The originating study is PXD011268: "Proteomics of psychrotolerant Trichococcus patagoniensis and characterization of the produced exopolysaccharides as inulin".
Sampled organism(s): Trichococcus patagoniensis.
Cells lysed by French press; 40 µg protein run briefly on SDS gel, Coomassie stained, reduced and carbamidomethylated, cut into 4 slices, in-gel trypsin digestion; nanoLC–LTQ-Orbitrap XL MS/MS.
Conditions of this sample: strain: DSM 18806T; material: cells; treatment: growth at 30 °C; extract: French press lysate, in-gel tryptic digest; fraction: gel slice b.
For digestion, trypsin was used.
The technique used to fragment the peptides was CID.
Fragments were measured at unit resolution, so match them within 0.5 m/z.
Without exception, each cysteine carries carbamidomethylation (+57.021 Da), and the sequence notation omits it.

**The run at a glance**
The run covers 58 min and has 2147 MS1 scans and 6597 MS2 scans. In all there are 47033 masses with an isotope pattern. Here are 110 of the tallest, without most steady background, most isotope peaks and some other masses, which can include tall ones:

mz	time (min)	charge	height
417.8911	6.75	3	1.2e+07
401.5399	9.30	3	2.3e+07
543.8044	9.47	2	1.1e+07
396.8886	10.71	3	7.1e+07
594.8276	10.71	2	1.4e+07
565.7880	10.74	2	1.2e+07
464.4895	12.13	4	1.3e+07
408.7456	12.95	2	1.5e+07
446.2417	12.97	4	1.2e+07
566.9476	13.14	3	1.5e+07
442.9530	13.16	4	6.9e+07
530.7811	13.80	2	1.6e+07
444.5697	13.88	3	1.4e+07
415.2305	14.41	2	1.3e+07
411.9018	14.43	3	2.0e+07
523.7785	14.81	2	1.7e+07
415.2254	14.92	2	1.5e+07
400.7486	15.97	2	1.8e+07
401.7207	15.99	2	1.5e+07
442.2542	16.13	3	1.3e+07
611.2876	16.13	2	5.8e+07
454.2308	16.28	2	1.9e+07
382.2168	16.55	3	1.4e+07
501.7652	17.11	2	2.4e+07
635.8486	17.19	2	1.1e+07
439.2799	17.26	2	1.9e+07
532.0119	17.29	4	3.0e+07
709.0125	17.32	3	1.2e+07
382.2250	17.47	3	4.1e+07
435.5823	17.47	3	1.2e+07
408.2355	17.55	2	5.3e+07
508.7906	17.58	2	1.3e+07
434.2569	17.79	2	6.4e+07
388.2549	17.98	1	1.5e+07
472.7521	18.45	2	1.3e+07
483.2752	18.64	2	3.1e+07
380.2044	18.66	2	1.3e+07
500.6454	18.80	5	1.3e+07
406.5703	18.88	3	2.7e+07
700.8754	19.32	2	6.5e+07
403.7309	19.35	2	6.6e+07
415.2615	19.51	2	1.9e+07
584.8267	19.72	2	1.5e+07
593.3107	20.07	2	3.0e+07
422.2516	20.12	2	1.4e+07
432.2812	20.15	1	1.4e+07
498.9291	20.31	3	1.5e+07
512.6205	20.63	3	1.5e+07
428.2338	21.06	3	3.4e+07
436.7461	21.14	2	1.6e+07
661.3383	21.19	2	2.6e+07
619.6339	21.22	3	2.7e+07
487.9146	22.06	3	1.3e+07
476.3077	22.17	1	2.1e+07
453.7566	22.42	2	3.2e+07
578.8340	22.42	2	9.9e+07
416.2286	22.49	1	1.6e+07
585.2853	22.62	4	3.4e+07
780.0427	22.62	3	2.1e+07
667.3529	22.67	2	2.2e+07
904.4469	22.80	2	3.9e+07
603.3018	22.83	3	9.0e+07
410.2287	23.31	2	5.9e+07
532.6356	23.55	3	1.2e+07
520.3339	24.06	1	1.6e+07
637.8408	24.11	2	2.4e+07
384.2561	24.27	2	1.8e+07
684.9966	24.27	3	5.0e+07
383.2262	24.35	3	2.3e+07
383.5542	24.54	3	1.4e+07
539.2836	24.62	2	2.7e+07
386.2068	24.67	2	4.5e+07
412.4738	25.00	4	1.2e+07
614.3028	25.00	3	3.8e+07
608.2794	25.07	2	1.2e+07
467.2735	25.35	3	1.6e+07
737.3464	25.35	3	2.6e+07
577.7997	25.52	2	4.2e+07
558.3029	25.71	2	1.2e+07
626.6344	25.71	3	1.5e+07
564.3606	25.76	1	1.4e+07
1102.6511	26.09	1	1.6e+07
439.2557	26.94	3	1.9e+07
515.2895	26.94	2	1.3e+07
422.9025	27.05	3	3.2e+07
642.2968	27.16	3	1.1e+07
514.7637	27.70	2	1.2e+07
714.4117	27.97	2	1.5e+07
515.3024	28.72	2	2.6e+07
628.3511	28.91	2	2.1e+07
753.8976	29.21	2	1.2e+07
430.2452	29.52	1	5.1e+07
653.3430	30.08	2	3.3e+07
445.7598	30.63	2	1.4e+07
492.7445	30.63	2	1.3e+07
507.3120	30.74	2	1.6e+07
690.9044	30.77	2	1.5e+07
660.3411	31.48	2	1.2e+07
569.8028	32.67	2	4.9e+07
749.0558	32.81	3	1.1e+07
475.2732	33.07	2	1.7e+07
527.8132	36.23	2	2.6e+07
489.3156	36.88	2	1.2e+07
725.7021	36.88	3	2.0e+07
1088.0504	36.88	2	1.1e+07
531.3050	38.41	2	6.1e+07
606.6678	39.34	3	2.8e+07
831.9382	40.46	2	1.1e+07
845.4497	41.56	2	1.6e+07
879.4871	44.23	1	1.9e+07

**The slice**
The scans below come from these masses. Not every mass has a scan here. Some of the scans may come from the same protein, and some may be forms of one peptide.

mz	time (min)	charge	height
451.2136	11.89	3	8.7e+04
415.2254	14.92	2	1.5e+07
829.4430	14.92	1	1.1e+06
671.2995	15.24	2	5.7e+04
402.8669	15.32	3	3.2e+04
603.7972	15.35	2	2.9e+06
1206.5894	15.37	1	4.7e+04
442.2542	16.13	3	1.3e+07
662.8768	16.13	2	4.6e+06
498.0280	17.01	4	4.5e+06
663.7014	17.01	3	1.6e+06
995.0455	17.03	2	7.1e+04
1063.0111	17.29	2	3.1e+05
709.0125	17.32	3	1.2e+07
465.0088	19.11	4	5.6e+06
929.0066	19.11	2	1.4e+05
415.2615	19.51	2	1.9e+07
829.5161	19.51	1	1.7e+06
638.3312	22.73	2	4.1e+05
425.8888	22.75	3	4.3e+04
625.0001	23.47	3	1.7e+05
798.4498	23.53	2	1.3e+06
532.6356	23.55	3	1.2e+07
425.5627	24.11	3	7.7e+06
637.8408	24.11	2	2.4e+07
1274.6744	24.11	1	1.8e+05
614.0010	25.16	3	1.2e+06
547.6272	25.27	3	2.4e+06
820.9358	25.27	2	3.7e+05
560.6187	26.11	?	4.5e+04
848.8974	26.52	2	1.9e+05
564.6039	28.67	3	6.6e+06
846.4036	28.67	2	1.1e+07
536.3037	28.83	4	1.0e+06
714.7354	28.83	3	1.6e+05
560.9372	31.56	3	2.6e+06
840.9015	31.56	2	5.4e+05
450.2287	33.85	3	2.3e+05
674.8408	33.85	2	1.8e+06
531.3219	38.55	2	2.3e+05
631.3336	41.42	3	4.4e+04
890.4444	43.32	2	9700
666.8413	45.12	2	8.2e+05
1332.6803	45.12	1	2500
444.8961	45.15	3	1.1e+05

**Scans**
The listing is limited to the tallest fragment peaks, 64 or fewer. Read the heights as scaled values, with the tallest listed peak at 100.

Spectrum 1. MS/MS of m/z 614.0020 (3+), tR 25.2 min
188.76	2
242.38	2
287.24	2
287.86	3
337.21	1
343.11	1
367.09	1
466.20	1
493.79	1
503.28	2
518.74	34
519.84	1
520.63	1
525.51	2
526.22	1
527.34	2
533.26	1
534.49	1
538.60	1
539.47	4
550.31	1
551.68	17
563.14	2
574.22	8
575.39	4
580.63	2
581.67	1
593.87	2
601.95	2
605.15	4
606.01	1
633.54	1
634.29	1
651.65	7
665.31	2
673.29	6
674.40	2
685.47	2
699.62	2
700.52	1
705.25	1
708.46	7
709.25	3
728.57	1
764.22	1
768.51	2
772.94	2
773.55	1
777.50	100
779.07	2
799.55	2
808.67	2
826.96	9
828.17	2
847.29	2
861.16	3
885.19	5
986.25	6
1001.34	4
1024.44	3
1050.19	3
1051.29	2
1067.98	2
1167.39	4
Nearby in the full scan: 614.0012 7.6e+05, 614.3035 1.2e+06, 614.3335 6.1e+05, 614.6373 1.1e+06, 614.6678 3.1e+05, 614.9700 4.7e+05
ID: (-17.03)-QIAENAGKEGSVVADKIK - 90%
Fragment matches: y_5^2 = 287.86 | y_5 = 574.22 | y_13^2 = 651.65 | y_6 = 673.29 | y_6 13C = 674.40 | y_14^2 = 708.46 | y_15^2 = 772.94 | b_8-H2O = 777.50 | b_12 = 1167.39

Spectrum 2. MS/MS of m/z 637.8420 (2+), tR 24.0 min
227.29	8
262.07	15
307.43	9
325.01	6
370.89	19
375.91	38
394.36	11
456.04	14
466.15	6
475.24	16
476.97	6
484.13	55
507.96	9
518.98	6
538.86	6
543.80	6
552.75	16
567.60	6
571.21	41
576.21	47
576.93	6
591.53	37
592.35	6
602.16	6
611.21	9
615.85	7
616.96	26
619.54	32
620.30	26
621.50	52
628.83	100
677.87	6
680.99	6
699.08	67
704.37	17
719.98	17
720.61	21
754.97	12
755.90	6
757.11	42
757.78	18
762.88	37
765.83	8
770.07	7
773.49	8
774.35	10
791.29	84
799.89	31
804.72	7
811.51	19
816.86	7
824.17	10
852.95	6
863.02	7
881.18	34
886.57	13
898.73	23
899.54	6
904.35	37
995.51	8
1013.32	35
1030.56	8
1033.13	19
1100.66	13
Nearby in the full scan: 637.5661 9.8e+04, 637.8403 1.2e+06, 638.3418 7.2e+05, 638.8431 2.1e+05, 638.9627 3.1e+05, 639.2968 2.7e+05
ID: GLAEISQTVNSR - 99%
Fragment matches: y_2 = 262.07 | b_4 = 370.89 | y_3 = 375.91 | a_5 = 456.04 | b_5-H2O = 466.15 | y_4 = 475.24 | b_5 = 484.13 | y_10-H2O^2 = 543.80 | y_10^2 = 552.75 | b_6 = 571.21 | y_5 = 576.21 | prec-H2O^2 = 628.83 | b_7 = 699.08 | y_6 = 704.37 | y_7 = 791.29 | y_8 = 904.35 | b_10 = 1013.32 | y_9 = 1033.13

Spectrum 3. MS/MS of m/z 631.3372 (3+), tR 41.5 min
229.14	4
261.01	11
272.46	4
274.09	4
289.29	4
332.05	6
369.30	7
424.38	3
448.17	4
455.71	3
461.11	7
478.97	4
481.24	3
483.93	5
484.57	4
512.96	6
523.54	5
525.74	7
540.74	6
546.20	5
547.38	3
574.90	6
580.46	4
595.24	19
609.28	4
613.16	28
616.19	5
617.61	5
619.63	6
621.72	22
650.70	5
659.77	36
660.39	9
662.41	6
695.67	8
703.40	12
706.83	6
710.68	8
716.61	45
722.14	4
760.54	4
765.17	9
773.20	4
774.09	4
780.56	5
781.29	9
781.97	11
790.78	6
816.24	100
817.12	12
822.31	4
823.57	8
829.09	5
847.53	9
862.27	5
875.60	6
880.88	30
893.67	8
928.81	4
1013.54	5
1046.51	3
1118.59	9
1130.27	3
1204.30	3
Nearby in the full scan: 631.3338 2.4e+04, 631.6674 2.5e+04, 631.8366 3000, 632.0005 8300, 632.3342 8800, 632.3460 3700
ID: MEAELEAPYILITDRK - 90%
Fragment matches: b_2 = 261.01 | b_3 = 332.05 | b_4 = 461.11 | y_10^2 = 595.24 | b_11-H2O^2 = 621.72 | y_11^2 = 659.77 | b_6 = 703.40 | y_12^2 = 716.61 | y_13^2 = 781.29 | y_14^2 = 816.24 | y_15^2 = 880.88 | y_9 = 1118.59

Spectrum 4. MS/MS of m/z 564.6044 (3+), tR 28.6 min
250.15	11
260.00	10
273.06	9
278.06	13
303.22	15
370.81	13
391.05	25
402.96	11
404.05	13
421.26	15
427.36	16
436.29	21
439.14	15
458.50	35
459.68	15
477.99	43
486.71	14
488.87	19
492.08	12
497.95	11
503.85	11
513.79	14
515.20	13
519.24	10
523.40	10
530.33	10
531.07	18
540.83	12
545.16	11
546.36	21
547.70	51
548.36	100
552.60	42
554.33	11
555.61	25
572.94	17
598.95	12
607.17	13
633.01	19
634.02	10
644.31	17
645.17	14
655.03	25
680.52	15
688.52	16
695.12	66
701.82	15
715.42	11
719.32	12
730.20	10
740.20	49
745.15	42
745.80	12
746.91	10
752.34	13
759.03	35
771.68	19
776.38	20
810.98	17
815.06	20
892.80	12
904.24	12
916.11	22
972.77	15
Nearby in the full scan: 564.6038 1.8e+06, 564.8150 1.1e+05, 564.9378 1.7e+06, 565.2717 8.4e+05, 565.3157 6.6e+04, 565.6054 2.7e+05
ID: CVEALELTGDEATGAR - 99%
Fragment matches: y_4 = 404.05 | y_9^2 = 439.14 | b_8^2 = 458.50 | b_9-H2O^2 = 477.99 | b_5 = 572.94 | b_13^2 = 695.12 | b_15^2 = 759.03 | b_7 = 815.06 | b_8 = 916.11

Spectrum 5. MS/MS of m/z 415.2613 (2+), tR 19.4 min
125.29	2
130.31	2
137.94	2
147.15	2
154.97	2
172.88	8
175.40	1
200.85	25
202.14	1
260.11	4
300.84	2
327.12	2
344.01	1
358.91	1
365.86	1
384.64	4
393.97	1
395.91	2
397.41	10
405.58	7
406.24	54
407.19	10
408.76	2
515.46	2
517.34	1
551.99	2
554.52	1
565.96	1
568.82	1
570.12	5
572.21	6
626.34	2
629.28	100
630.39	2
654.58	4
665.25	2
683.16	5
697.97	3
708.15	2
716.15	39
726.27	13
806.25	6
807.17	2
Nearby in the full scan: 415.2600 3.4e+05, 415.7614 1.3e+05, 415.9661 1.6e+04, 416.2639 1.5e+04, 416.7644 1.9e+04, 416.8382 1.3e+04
ID: LSGGVGVIK - 99%
Fragment matches: a_2 = 172.88 | b_2 = 200.85 | y_2 = 260.11 | prec-H2O^2 = 406.24 | b_7-H2O = 551.99 | b_7 = 570.12 | y_6 = 572.21 | y_7 = 629.28 | y_7 13C = 630.39 | b_8-H2O = 665.25 | b_8 = 683.16 | y_8 = 716.15

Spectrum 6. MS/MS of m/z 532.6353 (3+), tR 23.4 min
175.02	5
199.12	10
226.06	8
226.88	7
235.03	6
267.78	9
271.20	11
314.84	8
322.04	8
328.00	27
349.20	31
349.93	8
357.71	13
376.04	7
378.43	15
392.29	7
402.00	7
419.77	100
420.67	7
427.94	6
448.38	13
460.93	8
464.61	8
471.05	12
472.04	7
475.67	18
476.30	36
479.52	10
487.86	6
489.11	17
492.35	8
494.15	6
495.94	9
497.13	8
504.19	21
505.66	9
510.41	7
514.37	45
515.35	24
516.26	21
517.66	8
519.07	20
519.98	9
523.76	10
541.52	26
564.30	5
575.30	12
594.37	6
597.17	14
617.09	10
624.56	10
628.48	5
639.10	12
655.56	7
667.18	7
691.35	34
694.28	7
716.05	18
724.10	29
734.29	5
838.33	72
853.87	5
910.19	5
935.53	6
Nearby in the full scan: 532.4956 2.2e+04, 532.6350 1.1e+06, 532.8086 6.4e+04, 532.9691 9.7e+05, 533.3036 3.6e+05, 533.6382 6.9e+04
ID: EGLKNVTAGANPVGIR - 90%
Fragment matches: y_1 = 175.02 | y_2-NH3 or y_5^2 = 271.20 | y_8^2 = 392.29 | y_9^2 = 427.94 | a_5 = 514.37 | y_5 = 541.52

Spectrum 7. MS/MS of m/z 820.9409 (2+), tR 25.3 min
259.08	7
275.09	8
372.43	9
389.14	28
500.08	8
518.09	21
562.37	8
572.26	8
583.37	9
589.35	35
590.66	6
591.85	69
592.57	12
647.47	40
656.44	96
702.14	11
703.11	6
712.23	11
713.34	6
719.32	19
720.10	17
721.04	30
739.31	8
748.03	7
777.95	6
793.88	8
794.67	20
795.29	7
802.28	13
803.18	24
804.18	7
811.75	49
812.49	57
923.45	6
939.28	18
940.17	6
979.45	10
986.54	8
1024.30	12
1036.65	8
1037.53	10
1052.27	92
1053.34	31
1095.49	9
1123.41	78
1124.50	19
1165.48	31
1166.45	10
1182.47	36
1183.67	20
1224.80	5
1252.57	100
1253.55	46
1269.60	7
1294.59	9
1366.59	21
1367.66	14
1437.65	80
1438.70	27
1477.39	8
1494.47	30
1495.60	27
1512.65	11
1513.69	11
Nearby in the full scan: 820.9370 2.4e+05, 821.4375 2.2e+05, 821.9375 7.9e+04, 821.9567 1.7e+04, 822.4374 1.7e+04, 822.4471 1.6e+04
ID: SLEEPVRQIAENAGK - 99%
Fragment matches: y_3 = 275.09 | y_4 = 389.14 | y_5-H2O = 500.08 | y_5 = 518.09 | b_10^2 = 562.37 | y_6-NH3 = 572.26 | y_6 = 589.35 | y_11^2 = 591.85 | y_12-H2O^2 = 647.47 | y_12^2 = 656.44 | y_7 = 702.14 | y_7 13C = 703.11 | b_13^2 = 719.32 | y_13^2 = 721.04 | b_14^2 = 748.03 | prec-H2O^2 = 811.75 | b_8 = 939.28 | b_8 13C = 940.17 | y_9 = 986.54 | b_9 = 1052.27 | b_9 13C = 1053.34 | a_10 = 1095.49 | b_10 = 1123.41 | b_10 13C = 1124.50 | y_11 = 1182.47 | b_11 = 1252.57 | b_11 13C = 1253.55 | y_12-NH3 = 1294.59 | b_12 = 1366.59 | b_12 13C = 1367.66 | b_13 = 1437.65 | b_13 13C = 1438.70 | b_14 = 1494.47 | b_14 13C = 1495.60

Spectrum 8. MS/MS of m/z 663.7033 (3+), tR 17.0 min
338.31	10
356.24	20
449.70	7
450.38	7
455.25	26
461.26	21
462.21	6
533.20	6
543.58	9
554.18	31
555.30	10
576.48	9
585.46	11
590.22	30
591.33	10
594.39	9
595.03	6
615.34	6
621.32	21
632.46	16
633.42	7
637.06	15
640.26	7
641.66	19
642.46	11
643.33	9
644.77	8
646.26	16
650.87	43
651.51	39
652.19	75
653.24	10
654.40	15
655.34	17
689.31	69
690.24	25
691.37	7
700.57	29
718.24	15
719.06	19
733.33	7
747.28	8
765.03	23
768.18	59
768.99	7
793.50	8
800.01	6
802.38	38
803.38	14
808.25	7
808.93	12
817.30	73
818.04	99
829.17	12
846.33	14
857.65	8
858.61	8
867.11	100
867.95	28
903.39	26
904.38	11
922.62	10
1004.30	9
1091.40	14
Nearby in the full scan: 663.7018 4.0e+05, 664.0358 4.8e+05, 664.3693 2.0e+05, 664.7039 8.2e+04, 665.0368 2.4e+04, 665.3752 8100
ID: AGKVVVTKDSTTIVEGAGEK - 99%
Fragment matches: b_4 = 356.24 | b_9^2 = 449.70 | b_5 = 455.25 | y_5 = 461.26 | y_5 13C = 462.21 | b_6 = 554.18 | b_6 13C = 555.30 | b_12-H2O^2 = 585.46 | y_6 = 590.22 | y_6 13C = 591.33 | b_12^2 = 594.39 | b_13^2 = 650.87 | b_7 = 655.34 | y_7 = 689.31 | y_7 13C = 690.24 | b_14^2 = 700.57 | y_14^2 = 718.24 | b_15^2 = 765.03 | y_15^2 = 768.18 | b_16^2 = 793.50 | y_8 = 802.38 | y_8 13C = 803.38 | y_16^2 = 817.30 | b_17^2 = 829.17 | b_18^2 = 857.65 | y_17^2 = 867.11 | y_9 = 903.39 | y_9 13C = 904.38 | y_11 = 1091.40

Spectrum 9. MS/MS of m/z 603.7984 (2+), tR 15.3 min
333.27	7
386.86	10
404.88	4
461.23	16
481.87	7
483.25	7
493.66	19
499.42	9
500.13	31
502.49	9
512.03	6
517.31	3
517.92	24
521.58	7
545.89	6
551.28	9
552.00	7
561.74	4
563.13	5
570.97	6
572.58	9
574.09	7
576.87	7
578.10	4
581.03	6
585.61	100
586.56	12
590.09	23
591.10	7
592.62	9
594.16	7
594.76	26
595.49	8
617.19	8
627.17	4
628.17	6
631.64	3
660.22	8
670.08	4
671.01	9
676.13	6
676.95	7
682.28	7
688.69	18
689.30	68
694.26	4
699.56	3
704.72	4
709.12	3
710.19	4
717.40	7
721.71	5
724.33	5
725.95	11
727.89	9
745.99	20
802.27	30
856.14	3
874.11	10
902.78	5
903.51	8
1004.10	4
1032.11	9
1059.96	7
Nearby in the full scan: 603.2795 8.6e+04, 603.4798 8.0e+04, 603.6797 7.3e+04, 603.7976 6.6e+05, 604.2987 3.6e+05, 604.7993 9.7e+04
Against scan 8, the neutral mass is about 782.51 Da lighter. The peaks in common include that scan's y_5, y_6, y_7 and y_8.
ID: DSTTIVEGAGEK - 99%
Fragment matches: b_4-H2O = 386.86 | b_4 = 404.88 | y_5 = 461.23 | y_10-H2O^2 = 493.66 | b_5-H2O = 500.13 | y_10^2 = 502.49 | b_5 = 517.92 | y_6 = 590.09 | y_6 13C = 591.10 | prec-H2O^2 = 594.76 | b_6 = 617.19 | y_7 = 689.30 | b_7 = 745.99 | y_8 = 802.27 | b_9 = 874.11

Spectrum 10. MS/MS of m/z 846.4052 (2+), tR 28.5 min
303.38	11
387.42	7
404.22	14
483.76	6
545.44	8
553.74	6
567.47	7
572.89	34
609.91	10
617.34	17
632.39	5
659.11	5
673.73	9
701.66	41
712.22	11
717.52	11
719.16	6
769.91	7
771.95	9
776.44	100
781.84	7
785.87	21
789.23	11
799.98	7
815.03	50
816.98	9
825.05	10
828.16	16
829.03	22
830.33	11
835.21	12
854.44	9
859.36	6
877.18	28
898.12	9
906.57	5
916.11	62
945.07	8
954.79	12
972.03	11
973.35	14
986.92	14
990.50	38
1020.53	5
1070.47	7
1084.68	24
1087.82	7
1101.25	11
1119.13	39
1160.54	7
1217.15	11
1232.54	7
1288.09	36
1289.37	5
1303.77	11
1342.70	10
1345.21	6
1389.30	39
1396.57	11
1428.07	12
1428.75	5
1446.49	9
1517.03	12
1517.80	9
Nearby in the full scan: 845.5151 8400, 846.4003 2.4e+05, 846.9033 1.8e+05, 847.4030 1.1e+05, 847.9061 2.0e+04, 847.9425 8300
Same neutral mass as scan 4, at another charge and at about the same time. Shared peaks include that scan's b_5, b_7 and b_8.
ID: CVEALELTGDEATGAR - 99%
Fragment matches: b_5 = 572.89 | y_7 = 719.16 | y_8 = 776.44 | b_7 = 815.03 | y_9 = 877.18 | b_8-H2O = 898.12 | b_8 = 916.11 | b_9 = 973.35 | y_10 = 990.50 | y_11-H2O = 1101.25 | y_11 = 1119.13 | b_11 = 1217.15 | y_12 = 1232.54 | b_12 = 1288.09 | b_13 = 1389.30 | b_14 = 1446.49

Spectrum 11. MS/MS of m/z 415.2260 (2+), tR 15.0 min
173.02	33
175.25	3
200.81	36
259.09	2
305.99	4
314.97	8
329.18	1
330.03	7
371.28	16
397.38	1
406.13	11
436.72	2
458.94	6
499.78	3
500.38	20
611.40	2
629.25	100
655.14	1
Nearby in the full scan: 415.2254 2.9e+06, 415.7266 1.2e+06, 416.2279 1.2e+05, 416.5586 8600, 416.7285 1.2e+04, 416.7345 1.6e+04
Against scan 7, the neutral mass is about 811.43 Da lighter. Moved by the same mass, divided by the ion's charge: scan 7's y_9 to 175.25 (y_1 here), y_11 to 371.28 (y_3 here), y_13^2 to 314.97 (y_5^2 here).
ID: SLEEPVR - 98%
Fragment matches: a_2 = 173.02 | y_1 = 175.25 | b_2 = 200.81 | y_5-H2O^2 = 305.99 | y_5^2 = 314.97 | b_3 = 330.03 | y_3 = 371.28 | prec-H2O^2 = 406.13 | b_4 = 458.94 | y_4 = 500.38 | y_5-H2O = 611.40 | y_5 = 629.25 | b_6 = 655.14

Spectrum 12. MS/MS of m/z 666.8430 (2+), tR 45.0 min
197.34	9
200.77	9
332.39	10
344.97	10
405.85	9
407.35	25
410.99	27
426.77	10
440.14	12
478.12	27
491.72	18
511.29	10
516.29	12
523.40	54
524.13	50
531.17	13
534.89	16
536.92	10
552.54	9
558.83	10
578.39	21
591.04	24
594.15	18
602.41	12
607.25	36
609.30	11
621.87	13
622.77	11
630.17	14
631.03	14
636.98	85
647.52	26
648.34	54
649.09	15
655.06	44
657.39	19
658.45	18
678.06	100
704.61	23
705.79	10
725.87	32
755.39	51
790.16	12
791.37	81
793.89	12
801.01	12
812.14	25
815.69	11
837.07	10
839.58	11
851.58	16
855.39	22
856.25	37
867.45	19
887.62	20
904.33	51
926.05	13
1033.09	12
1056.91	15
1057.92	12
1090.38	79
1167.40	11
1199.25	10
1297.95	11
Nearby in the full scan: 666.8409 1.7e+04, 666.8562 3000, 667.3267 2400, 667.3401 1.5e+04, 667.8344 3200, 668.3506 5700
ID: EIGELIAEAMEK - 99%
Fragment matches: b_4-H2O = 410.99 | y_4 = 478.12 | b_5-H2O = 524.13 | y_11^2 = 602.41 | y_5 = 607.25 | b_6 = 655.06 | y_6 = 678.06 | y_7 = 791.37 | b_8 = 855.39 | y_8 = 904.33 | y_10 = 1090.38

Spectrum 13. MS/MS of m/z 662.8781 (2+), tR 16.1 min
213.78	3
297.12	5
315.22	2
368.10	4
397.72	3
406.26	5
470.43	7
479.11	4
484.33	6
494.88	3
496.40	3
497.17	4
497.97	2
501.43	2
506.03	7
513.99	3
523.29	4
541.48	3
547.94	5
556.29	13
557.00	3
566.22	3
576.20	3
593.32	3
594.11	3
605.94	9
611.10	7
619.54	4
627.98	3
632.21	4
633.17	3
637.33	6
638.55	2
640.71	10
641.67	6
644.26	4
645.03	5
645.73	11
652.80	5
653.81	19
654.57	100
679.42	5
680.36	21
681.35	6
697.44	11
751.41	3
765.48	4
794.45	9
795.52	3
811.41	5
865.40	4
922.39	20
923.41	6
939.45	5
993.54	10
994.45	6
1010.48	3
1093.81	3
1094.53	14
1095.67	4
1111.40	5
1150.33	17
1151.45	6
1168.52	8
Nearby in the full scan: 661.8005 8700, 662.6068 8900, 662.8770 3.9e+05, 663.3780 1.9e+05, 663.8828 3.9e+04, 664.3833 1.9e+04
ID: NVTAGANPVGIRR - 99%
Fragment matches: b_3-H2O = 297.12 | b_3 = 315.22 | b_4-H2O = 368.10 | y_4-NH3 = 484.33 | b_6-NH3 = 497.17 | y_4 = 501.43 | y_11^2 = 556.29 | y_12^2 = 605.94 | prec-H2O^2 = 653.81 | y_6-NH3 = 680.36 | y_6-NH3 13C = 681.35 | y_6 = 697.44 | y_7-NH3 = 794.45 | y_7-NH3 13C = 795.52 | y_7 = 811.41 | y_8-NH3 = 865.40 | y_9-NH3 = 922.39 | y_9-NH3 13C = 923.41 | y_9 = 939.45 | y_10-NH3 = 993.54 | y_10 = 1010.48 | y_11-NH3 = 1094.53 | y_11-NH3 13C = 1095.67 | b_12 = 1150.33 | b_12 13C = 1151.45

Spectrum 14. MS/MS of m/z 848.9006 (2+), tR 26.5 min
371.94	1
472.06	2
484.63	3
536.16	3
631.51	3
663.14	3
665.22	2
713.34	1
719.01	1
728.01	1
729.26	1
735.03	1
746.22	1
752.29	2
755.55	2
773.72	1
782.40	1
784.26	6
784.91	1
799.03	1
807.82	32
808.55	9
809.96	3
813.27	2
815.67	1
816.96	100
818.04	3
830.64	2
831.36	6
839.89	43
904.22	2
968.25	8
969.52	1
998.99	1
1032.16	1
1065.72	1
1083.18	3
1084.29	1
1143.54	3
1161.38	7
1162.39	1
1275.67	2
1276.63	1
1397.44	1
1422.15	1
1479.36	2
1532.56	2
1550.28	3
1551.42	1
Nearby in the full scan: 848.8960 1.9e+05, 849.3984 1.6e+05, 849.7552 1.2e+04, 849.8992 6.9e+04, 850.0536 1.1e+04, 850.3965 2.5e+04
ID: EIELEDRFENM(+15.99)GAK - 99%
Fragment matches: y_8^2 = 484.63 | y_5 = 536.16 | y_11^2 = 663.14 | y_13^2 = 784.26 | prec-H2O^2 = 839.89 | y_8 = 968.25 | y_9 = 1083.18 | y_9 13C = 1084.29 | b_9-H2O = 1143.54 | b_9 = 1161.38 | b_9 13C = 1162.39

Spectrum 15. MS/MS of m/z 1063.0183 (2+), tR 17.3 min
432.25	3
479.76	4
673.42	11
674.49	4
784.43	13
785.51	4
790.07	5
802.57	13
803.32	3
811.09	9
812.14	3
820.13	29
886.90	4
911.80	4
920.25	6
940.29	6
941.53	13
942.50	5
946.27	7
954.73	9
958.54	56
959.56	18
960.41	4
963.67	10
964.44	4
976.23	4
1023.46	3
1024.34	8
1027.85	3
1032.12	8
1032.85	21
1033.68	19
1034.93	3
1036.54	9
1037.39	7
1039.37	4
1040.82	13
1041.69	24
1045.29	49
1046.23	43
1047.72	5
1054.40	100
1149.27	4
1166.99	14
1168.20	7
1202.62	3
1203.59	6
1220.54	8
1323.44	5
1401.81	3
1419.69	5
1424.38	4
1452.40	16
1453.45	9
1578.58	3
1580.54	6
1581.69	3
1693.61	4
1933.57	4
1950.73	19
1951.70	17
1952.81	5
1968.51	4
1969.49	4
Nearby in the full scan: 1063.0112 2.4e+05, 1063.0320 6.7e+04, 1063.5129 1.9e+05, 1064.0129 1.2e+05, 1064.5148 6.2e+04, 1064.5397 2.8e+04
ID: AQSAETTSEFDREKLQER - 99%
Fragment matches: y_3 = 432.25 | y_5 = 673.42 | y_5 13C = 674.49 | y_6-H2O = 784.43 | y_6-H2O 13C = 785.51 | y_6 = 802.57 | y_13-H2O^2 = 811.09 | y_13^2 = 820.13 | y_7-NH3 = 941.53 | y_7-NH3 13C = 942.50 | y_7 = 958.54 | y_7 13C = 959.56 | y_16^2 = 963.67 | a_10 = 1024.34 | prec-H2O^2 = 1054.40 | b_11-H2O = 1149.27 | y_9-H2O = 1202.62 | y_9-NH3 = 1203.59 | y_9 = 1220.54 | b_12 = 1323.44 | y_11-NH3 = 1419.69 | b_13 = 1452.40 | b_13 13C = 1453.45 | b_14 = 1580.54 | b_14 13C = 1581.69 | b_15 = 1693.61 | b_17 = 1950.73 | b_17 13C = 1951.70

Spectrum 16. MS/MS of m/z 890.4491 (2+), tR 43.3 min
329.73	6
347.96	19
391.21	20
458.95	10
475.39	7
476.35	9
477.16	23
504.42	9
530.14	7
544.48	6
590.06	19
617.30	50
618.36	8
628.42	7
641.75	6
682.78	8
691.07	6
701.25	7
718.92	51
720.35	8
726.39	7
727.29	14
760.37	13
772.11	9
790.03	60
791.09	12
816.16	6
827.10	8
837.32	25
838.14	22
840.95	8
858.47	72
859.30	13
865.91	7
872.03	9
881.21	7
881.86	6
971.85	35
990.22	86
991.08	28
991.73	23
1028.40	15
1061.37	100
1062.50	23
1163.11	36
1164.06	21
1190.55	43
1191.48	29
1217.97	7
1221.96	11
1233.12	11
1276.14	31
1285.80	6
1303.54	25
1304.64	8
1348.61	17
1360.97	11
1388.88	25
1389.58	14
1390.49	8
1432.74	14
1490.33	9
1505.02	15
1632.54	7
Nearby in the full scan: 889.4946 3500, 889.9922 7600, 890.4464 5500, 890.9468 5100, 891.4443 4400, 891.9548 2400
ID: M(+15.99)EAELEAPYILITDR - 99%
Fragment matches: b_3 = 347.96 | y_3 = 391.21 | b_4-H2O = 458.95 | b_4 = 477.16 | b_5 = 590.06 | y_5 = 617.30 | y_5 13C = 618.36 | a_6 = 691.07 | b_6-H2O = 701.25 | b_6 = 718.92 | b_7-H2O = 772.11 | b_7 = 790.03 | b_7 13C = 791.09 | prec-H2O^2 = 881.21 | y_8 = 990.22 | y_8 13C = 991.08 | y_9 = 1061.37 | y_9 13C = 1062.50 | b_10 = 1163.11 | b_10 13C = 1164.06 | y_10 = 1190.55 | y_10 13C = 1191.48 | b_11 = 1276.14 | y_11 = 1303.54 | y_11 13C = 1304.64 | b_12 = 1389.58 | b_12 13C = 1390.49 | y_12 = 1432.74 | b_13 = 1490.33 | y_14 = 1632.54

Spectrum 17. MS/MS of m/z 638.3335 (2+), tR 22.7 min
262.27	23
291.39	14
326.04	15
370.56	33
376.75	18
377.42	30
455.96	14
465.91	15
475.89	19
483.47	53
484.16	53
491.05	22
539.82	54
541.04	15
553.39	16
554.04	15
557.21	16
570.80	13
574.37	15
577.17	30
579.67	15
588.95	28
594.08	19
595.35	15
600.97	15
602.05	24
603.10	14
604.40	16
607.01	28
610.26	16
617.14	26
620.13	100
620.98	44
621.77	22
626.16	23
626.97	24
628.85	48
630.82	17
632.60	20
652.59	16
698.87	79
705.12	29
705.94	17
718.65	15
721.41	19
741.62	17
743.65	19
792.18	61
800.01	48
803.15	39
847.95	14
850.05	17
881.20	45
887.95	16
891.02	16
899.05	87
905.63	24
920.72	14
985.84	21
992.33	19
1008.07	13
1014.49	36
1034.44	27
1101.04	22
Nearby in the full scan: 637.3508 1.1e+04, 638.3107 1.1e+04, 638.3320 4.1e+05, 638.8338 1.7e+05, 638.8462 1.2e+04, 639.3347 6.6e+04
ID: GLAEISQTVN(+0.98)SR - 99%
Fragment matches: b_5 = 484.16 | y_10^2 or b_6-H2O = 553.39 | y_5 = 577.17 | prec-H2O^2 = 628.85 | y_6 = 705.12 | y_7 = 792.18 | b_10 = 1014.49 | y_9 = 1034.44

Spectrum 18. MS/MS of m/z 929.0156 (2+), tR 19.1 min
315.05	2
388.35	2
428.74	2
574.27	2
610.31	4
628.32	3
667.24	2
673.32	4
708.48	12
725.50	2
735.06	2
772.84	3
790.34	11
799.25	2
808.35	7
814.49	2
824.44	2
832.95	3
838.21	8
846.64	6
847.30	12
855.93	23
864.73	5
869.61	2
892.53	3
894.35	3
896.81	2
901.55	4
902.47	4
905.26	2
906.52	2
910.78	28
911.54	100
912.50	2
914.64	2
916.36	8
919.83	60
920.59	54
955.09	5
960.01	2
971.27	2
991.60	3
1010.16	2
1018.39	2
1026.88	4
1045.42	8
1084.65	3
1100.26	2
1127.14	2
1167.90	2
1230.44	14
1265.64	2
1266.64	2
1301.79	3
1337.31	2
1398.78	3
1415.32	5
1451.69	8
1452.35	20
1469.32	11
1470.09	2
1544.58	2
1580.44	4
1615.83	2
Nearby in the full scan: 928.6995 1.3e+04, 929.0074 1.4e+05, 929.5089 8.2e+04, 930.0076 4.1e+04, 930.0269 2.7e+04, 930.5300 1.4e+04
Against scan 1, the neutral mass is about 17.03 Da heavier. Shared peaks include that scan's y_6, y_14^2 and y_15^2.
ID: QIAENAGKEGSVVADKIK - 99%
Fragment matches: y_3 = 388.35 | y_6 = 673.32 | y_14^2 = 708.48 | y_15^2 = 772.84 | b_16-H2O^2 = 790.34 | y_16^2 = 808.35 | b_17-NH3^2 or b_17-H2O^2 = 847.30 | b_17^2 or y_17-H2O^2 = 855.93 | y_17^2 = 864.73 | y_9 = 916.36 | prec-H2O^2 = 919.83 | y_10 = 1045.42 | y_12 = 1230.44 | b_13-H2O = 1265.64 | b_13-H2O 13C = 1266.64 | b_15-H2O = 1451.69 | b_15-NH3 = 1452.35 | b_15 = 1469.32 | y_15 = 1544.58

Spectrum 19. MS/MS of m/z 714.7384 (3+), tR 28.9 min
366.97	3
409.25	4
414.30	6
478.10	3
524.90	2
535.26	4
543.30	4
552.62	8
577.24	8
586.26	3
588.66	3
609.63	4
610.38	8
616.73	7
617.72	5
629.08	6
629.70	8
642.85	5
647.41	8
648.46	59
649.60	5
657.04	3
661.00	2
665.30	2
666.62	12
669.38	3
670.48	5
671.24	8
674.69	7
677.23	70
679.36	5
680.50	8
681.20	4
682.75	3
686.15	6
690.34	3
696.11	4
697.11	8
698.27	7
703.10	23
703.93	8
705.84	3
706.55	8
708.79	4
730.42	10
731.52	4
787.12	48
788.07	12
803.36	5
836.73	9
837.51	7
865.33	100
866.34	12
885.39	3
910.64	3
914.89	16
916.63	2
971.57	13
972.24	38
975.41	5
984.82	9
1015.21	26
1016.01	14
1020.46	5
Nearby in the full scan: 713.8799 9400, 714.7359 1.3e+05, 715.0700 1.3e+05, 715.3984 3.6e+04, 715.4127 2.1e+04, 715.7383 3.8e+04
ID: LSGGVGVIKVGAATETELRER - 99%
Fragment matches: b_5 = 414.30 | y_16^3 = 577.24 | y_17^3 = 610.38 | y_19^3 = 648.46 | y_12^2 = 666.62 | b_15^2 = 670.48 | y_20^3 = 677.23 | y_13^2 = 730.42 | y_14^2 = 787.12 | y_6 = 803.36 | y_15^2 = 836.73 | y_16^2 = 865.33 | b_10 = 910.64 | y_17^2 = 914.89 | y_19^2 = 971.57 | b_20^2 = 984.82 | y_20^2 = 1015.21

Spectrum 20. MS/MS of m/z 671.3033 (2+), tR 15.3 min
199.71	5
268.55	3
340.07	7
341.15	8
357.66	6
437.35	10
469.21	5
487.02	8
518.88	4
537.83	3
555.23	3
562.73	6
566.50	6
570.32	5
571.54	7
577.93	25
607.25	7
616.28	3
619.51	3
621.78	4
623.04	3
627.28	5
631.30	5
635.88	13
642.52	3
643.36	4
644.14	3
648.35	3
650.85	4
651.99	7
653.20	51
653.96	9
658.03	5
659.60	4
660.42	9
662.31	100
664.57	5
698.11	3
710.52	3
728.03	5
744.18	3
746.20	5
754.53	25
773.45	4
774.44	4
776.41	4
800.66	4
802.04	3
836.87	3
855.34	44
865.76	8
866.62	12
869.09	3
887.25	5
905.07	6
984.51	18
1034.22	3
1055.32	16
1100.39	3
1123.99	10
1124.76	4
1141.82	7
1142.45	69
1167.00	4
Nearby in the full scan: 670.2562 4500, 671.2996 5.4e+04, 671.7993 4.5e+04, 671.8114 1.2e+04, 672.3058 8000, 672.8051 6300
ID: AQSAETTSEFDR - 99%
Fragment matches: b_4-H2O = 340.07 | b_4-NH3 = 341.15 | y_3 = 437.35 | b_5-H2O = 469.21 | b_5 = 487.02 | b_6-H2O = 570.32 | y_11^2 = 635.88 | y_5 = 653.20 | prec-H2O^2 = 662.31 | y_6 = 754.53 | b_8 = 776.41 | y_7 = 855.34 | b_9-H2O = 887.25 | y_8 = 984.51 | y_9 = 1055.32 | y_10 = 1142.45

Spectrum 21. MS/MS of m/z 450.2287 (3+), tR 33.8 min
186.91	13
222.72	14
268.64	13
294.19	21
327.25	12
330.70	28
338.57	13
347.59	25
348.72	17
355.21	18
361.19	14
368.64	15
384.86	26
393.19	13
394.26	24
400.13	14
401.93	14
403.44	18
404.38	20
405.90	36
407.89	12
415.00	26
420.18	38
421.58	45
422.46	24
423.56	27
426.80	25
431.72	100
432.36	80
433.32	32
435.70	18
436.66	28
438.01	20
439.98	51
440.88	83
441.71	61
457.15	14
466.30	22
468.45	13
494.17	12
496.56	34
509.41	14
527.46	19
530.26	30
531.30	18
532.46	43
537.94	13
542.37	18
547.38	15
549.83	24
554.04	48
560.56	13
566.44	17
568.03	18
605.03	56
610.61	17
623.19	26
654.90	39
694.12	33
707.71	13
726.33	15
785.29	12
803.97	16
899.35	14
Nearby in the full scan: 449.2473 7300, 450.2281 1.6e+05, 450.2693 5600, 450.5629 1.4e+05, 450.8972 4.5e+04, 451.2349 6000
Compared with scan 12, this peptide measures about 15.99 Da heavier. Shifted by that mass: scan 12's y_4 to 494.17, y_5 to 623.19, y_6 to 694.12.
ID: EIGELIAEAM(+15.99)EK - 95%
Fragment matches: y_6^2 = 347.59 | y_7^2 = 404.38 | y_4 = 494.17 | b_5 = 542.37 | y_10^2 = 554.04 | y_5 = 623.19 | y_6 = 694.12 | b_7 = 726.33

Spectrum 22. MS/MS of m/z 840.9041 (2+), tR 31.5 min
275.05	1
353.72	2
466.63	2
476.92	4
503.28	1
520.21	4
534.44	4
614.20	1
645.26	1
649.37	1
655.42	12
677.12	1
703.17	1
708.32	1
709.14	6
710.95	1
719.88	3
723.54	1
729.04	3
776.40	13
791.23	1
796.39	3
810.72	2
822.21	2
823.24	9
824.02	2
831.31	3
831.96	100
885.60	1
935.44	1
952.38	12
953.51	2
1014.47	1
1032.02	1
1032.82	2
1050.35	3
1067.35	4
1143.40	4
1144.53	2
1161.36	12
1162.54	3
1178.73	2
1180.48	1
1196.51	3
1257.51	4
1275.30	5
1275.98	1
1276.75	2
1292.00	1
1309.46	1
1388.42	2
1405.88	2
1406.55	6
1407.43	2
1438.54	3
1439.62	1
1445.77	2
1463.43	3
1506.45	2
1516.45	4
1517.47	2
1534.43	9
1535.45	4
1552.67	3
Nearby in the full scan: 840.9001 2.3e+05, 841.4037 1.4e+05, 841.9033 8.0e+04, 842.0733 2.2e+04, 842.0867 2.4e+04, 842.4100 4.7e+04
Relative to scan 14, the neutral mass is about 15.99 Da lighter. Shared peaks include that scan's b_9. Shifted by that mass, divided by the ion's charge: scan 14's y_5 to 520.21, y_8 to 952.38, y_8^2 to 476.92, y_9 to 1067.35, y_11^2 to 655.42.
ID: EIELEDRFENMGAK - 99%
Fragment matches: y_8^2 = 476.92 | y_5 = 520.21 | y_9^2 = 534.44 | y_11^2 = 655.42 | y_12^2 = 719.88 | b_6 = 729.04 | y_13^2 = 776.40 | y_7 = 796.39 | prec-H2O^2 = 831.96 | y_8 = 952.38 | y_8 13C = 953.51 | y_9-NH3 = 1050.35 | y_9 = 1067.35 | b_9-H2O = 1143.40 | b_9 = 1161.36 | b_9 13C = 1162.54 | y_10 = 1196.51 | b_10-H2O = 1257.51 | b_10 = 1275.30 | b_11 = 1406.55 | b_11 13C = 1407.43 | y_12 = 1438.54 | y_12 13C = 1439.62 | b_12 = 1463.43 | b_13-H2O = 1516.45 | b_13 = 1534.43 | b_13 13C = 1535.45

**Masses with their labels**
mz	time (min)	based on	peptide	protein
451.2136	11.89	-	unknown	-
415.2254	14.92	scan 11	SLEEPVR	groEL
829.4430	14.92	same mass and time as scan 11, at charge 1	SLEEPVR	groEL
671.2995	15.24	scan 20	AQSAETTSEFDR	groEL
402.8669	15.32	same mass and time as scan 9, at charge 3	DSTTIVEGAGEK	groEL
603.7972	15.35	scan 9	DSTTIVEGAGEK	groEL
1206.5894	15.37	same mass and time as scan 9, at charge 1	DSTTIVEGAGEK	groEL
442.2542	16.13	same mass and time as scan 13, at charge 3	NVTAGANPVGIRR	groEL
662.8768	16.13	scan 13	NVTAGANPVGIRR	groEL
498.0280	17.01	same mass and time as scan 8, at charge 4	AGKVVVTKDSTTIVEGAGEK	groEL
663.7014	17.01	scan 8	AGKVVVTKDSTTIVEGAGEK	groEL
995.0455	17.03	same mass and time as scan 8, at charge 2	AGKVVVTKDSTTIVEGAGEK	groEL
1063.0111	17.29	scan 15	AQSAETTSEFDREKLQER	groEL
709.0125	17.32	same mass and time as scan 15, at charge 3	AQSAETTSEFDREKLQER	groEL
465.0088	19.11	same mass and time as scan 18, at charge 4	QIAENAGKEGSVVADKIK	groEL
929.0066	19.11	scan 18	QIAENAGKEGSVVADKIK	groEL
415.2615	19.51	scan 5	LSGGVGVIK	groEL
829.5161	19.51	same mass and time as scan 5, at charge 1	LSGGVGVIK	groEL
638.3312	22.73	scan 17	GLAEISQTVN(+0.98)SR	groEL
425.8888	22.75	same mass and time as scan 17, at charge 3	GLAEISQTVN(+0.98)SR	groEL
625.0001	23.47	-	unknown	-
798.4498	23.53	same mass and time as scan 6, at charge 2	EGLKNVTAGANPVGIR	groEL
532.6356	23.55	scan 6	EGLKNVTAGANPVGIR	groEL
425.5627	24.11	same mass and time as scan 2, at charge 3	GLAEISQTVNSR	groEL
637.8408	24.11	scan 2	GLAEISQTVNSR	groEL
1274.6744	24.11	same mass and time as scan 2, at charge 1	GLAEISQTVNSR	groEL
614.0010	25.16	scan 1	(-17.03)-QIAENAGKEGSVVADKIK	groEL
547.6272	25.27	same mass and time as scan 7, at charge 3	SLEEPVRQIAENAGK	groEL
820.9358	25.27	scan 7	SLEEPVRQIAENAGK	groEL
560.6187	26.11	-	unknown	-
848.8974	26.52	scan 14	EIELEDRFENM(+15.99)GAK	groEL
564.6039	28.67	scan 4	CVEALELTGDEATGAR	groEL
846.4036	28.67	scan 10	CVEALELTGDEATGAR	groEL
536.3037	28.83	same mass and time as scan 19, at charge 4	LSGGVGVIKVGAATETELRER	groEL
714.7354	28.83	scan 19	LSGGVGVIKVGAATETELRER	groEL
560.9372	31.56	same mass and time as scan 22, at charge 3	EIELEDRFENMGAK	groEL
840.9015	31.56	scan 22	EIELEDRFENMGAK	groEL
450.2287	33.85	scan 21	EIGELIAEAM(+15.99)EK	groEL
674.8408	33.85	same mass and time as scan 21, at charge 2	EIGELIAEAM(+15.99)EK	groEL
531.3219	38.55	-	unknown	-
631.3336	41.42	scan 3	MEAELEAPYILITDRK	groEL
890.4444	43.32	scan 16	M(+15.99)EAELEAPYILITDR	groEL
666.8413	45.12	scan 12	EIGELIAEAMEK	groEL
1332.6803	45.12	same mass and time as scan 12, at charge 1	EIGELIAEAMEK	groEL
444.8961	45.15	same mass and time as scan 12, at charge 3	EIGELIAEAMEK	groEL

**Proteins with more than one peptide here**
- Scans 1, 2, 3, 4, 5, 6, 7, 8, 9, 10, 11, 12, 13, 14, 15, 16, 17, 18, 19, 20, 21 and 22: 17 peptides of Chaperonin GroEL (groEL, A0A2T5I8C0). These scans cover residues 58-71, 101-117, 129-140, 155-166, 209-224, 318-337, 349-366, 370-390, 423-438 and 443-467 of its 537 residues.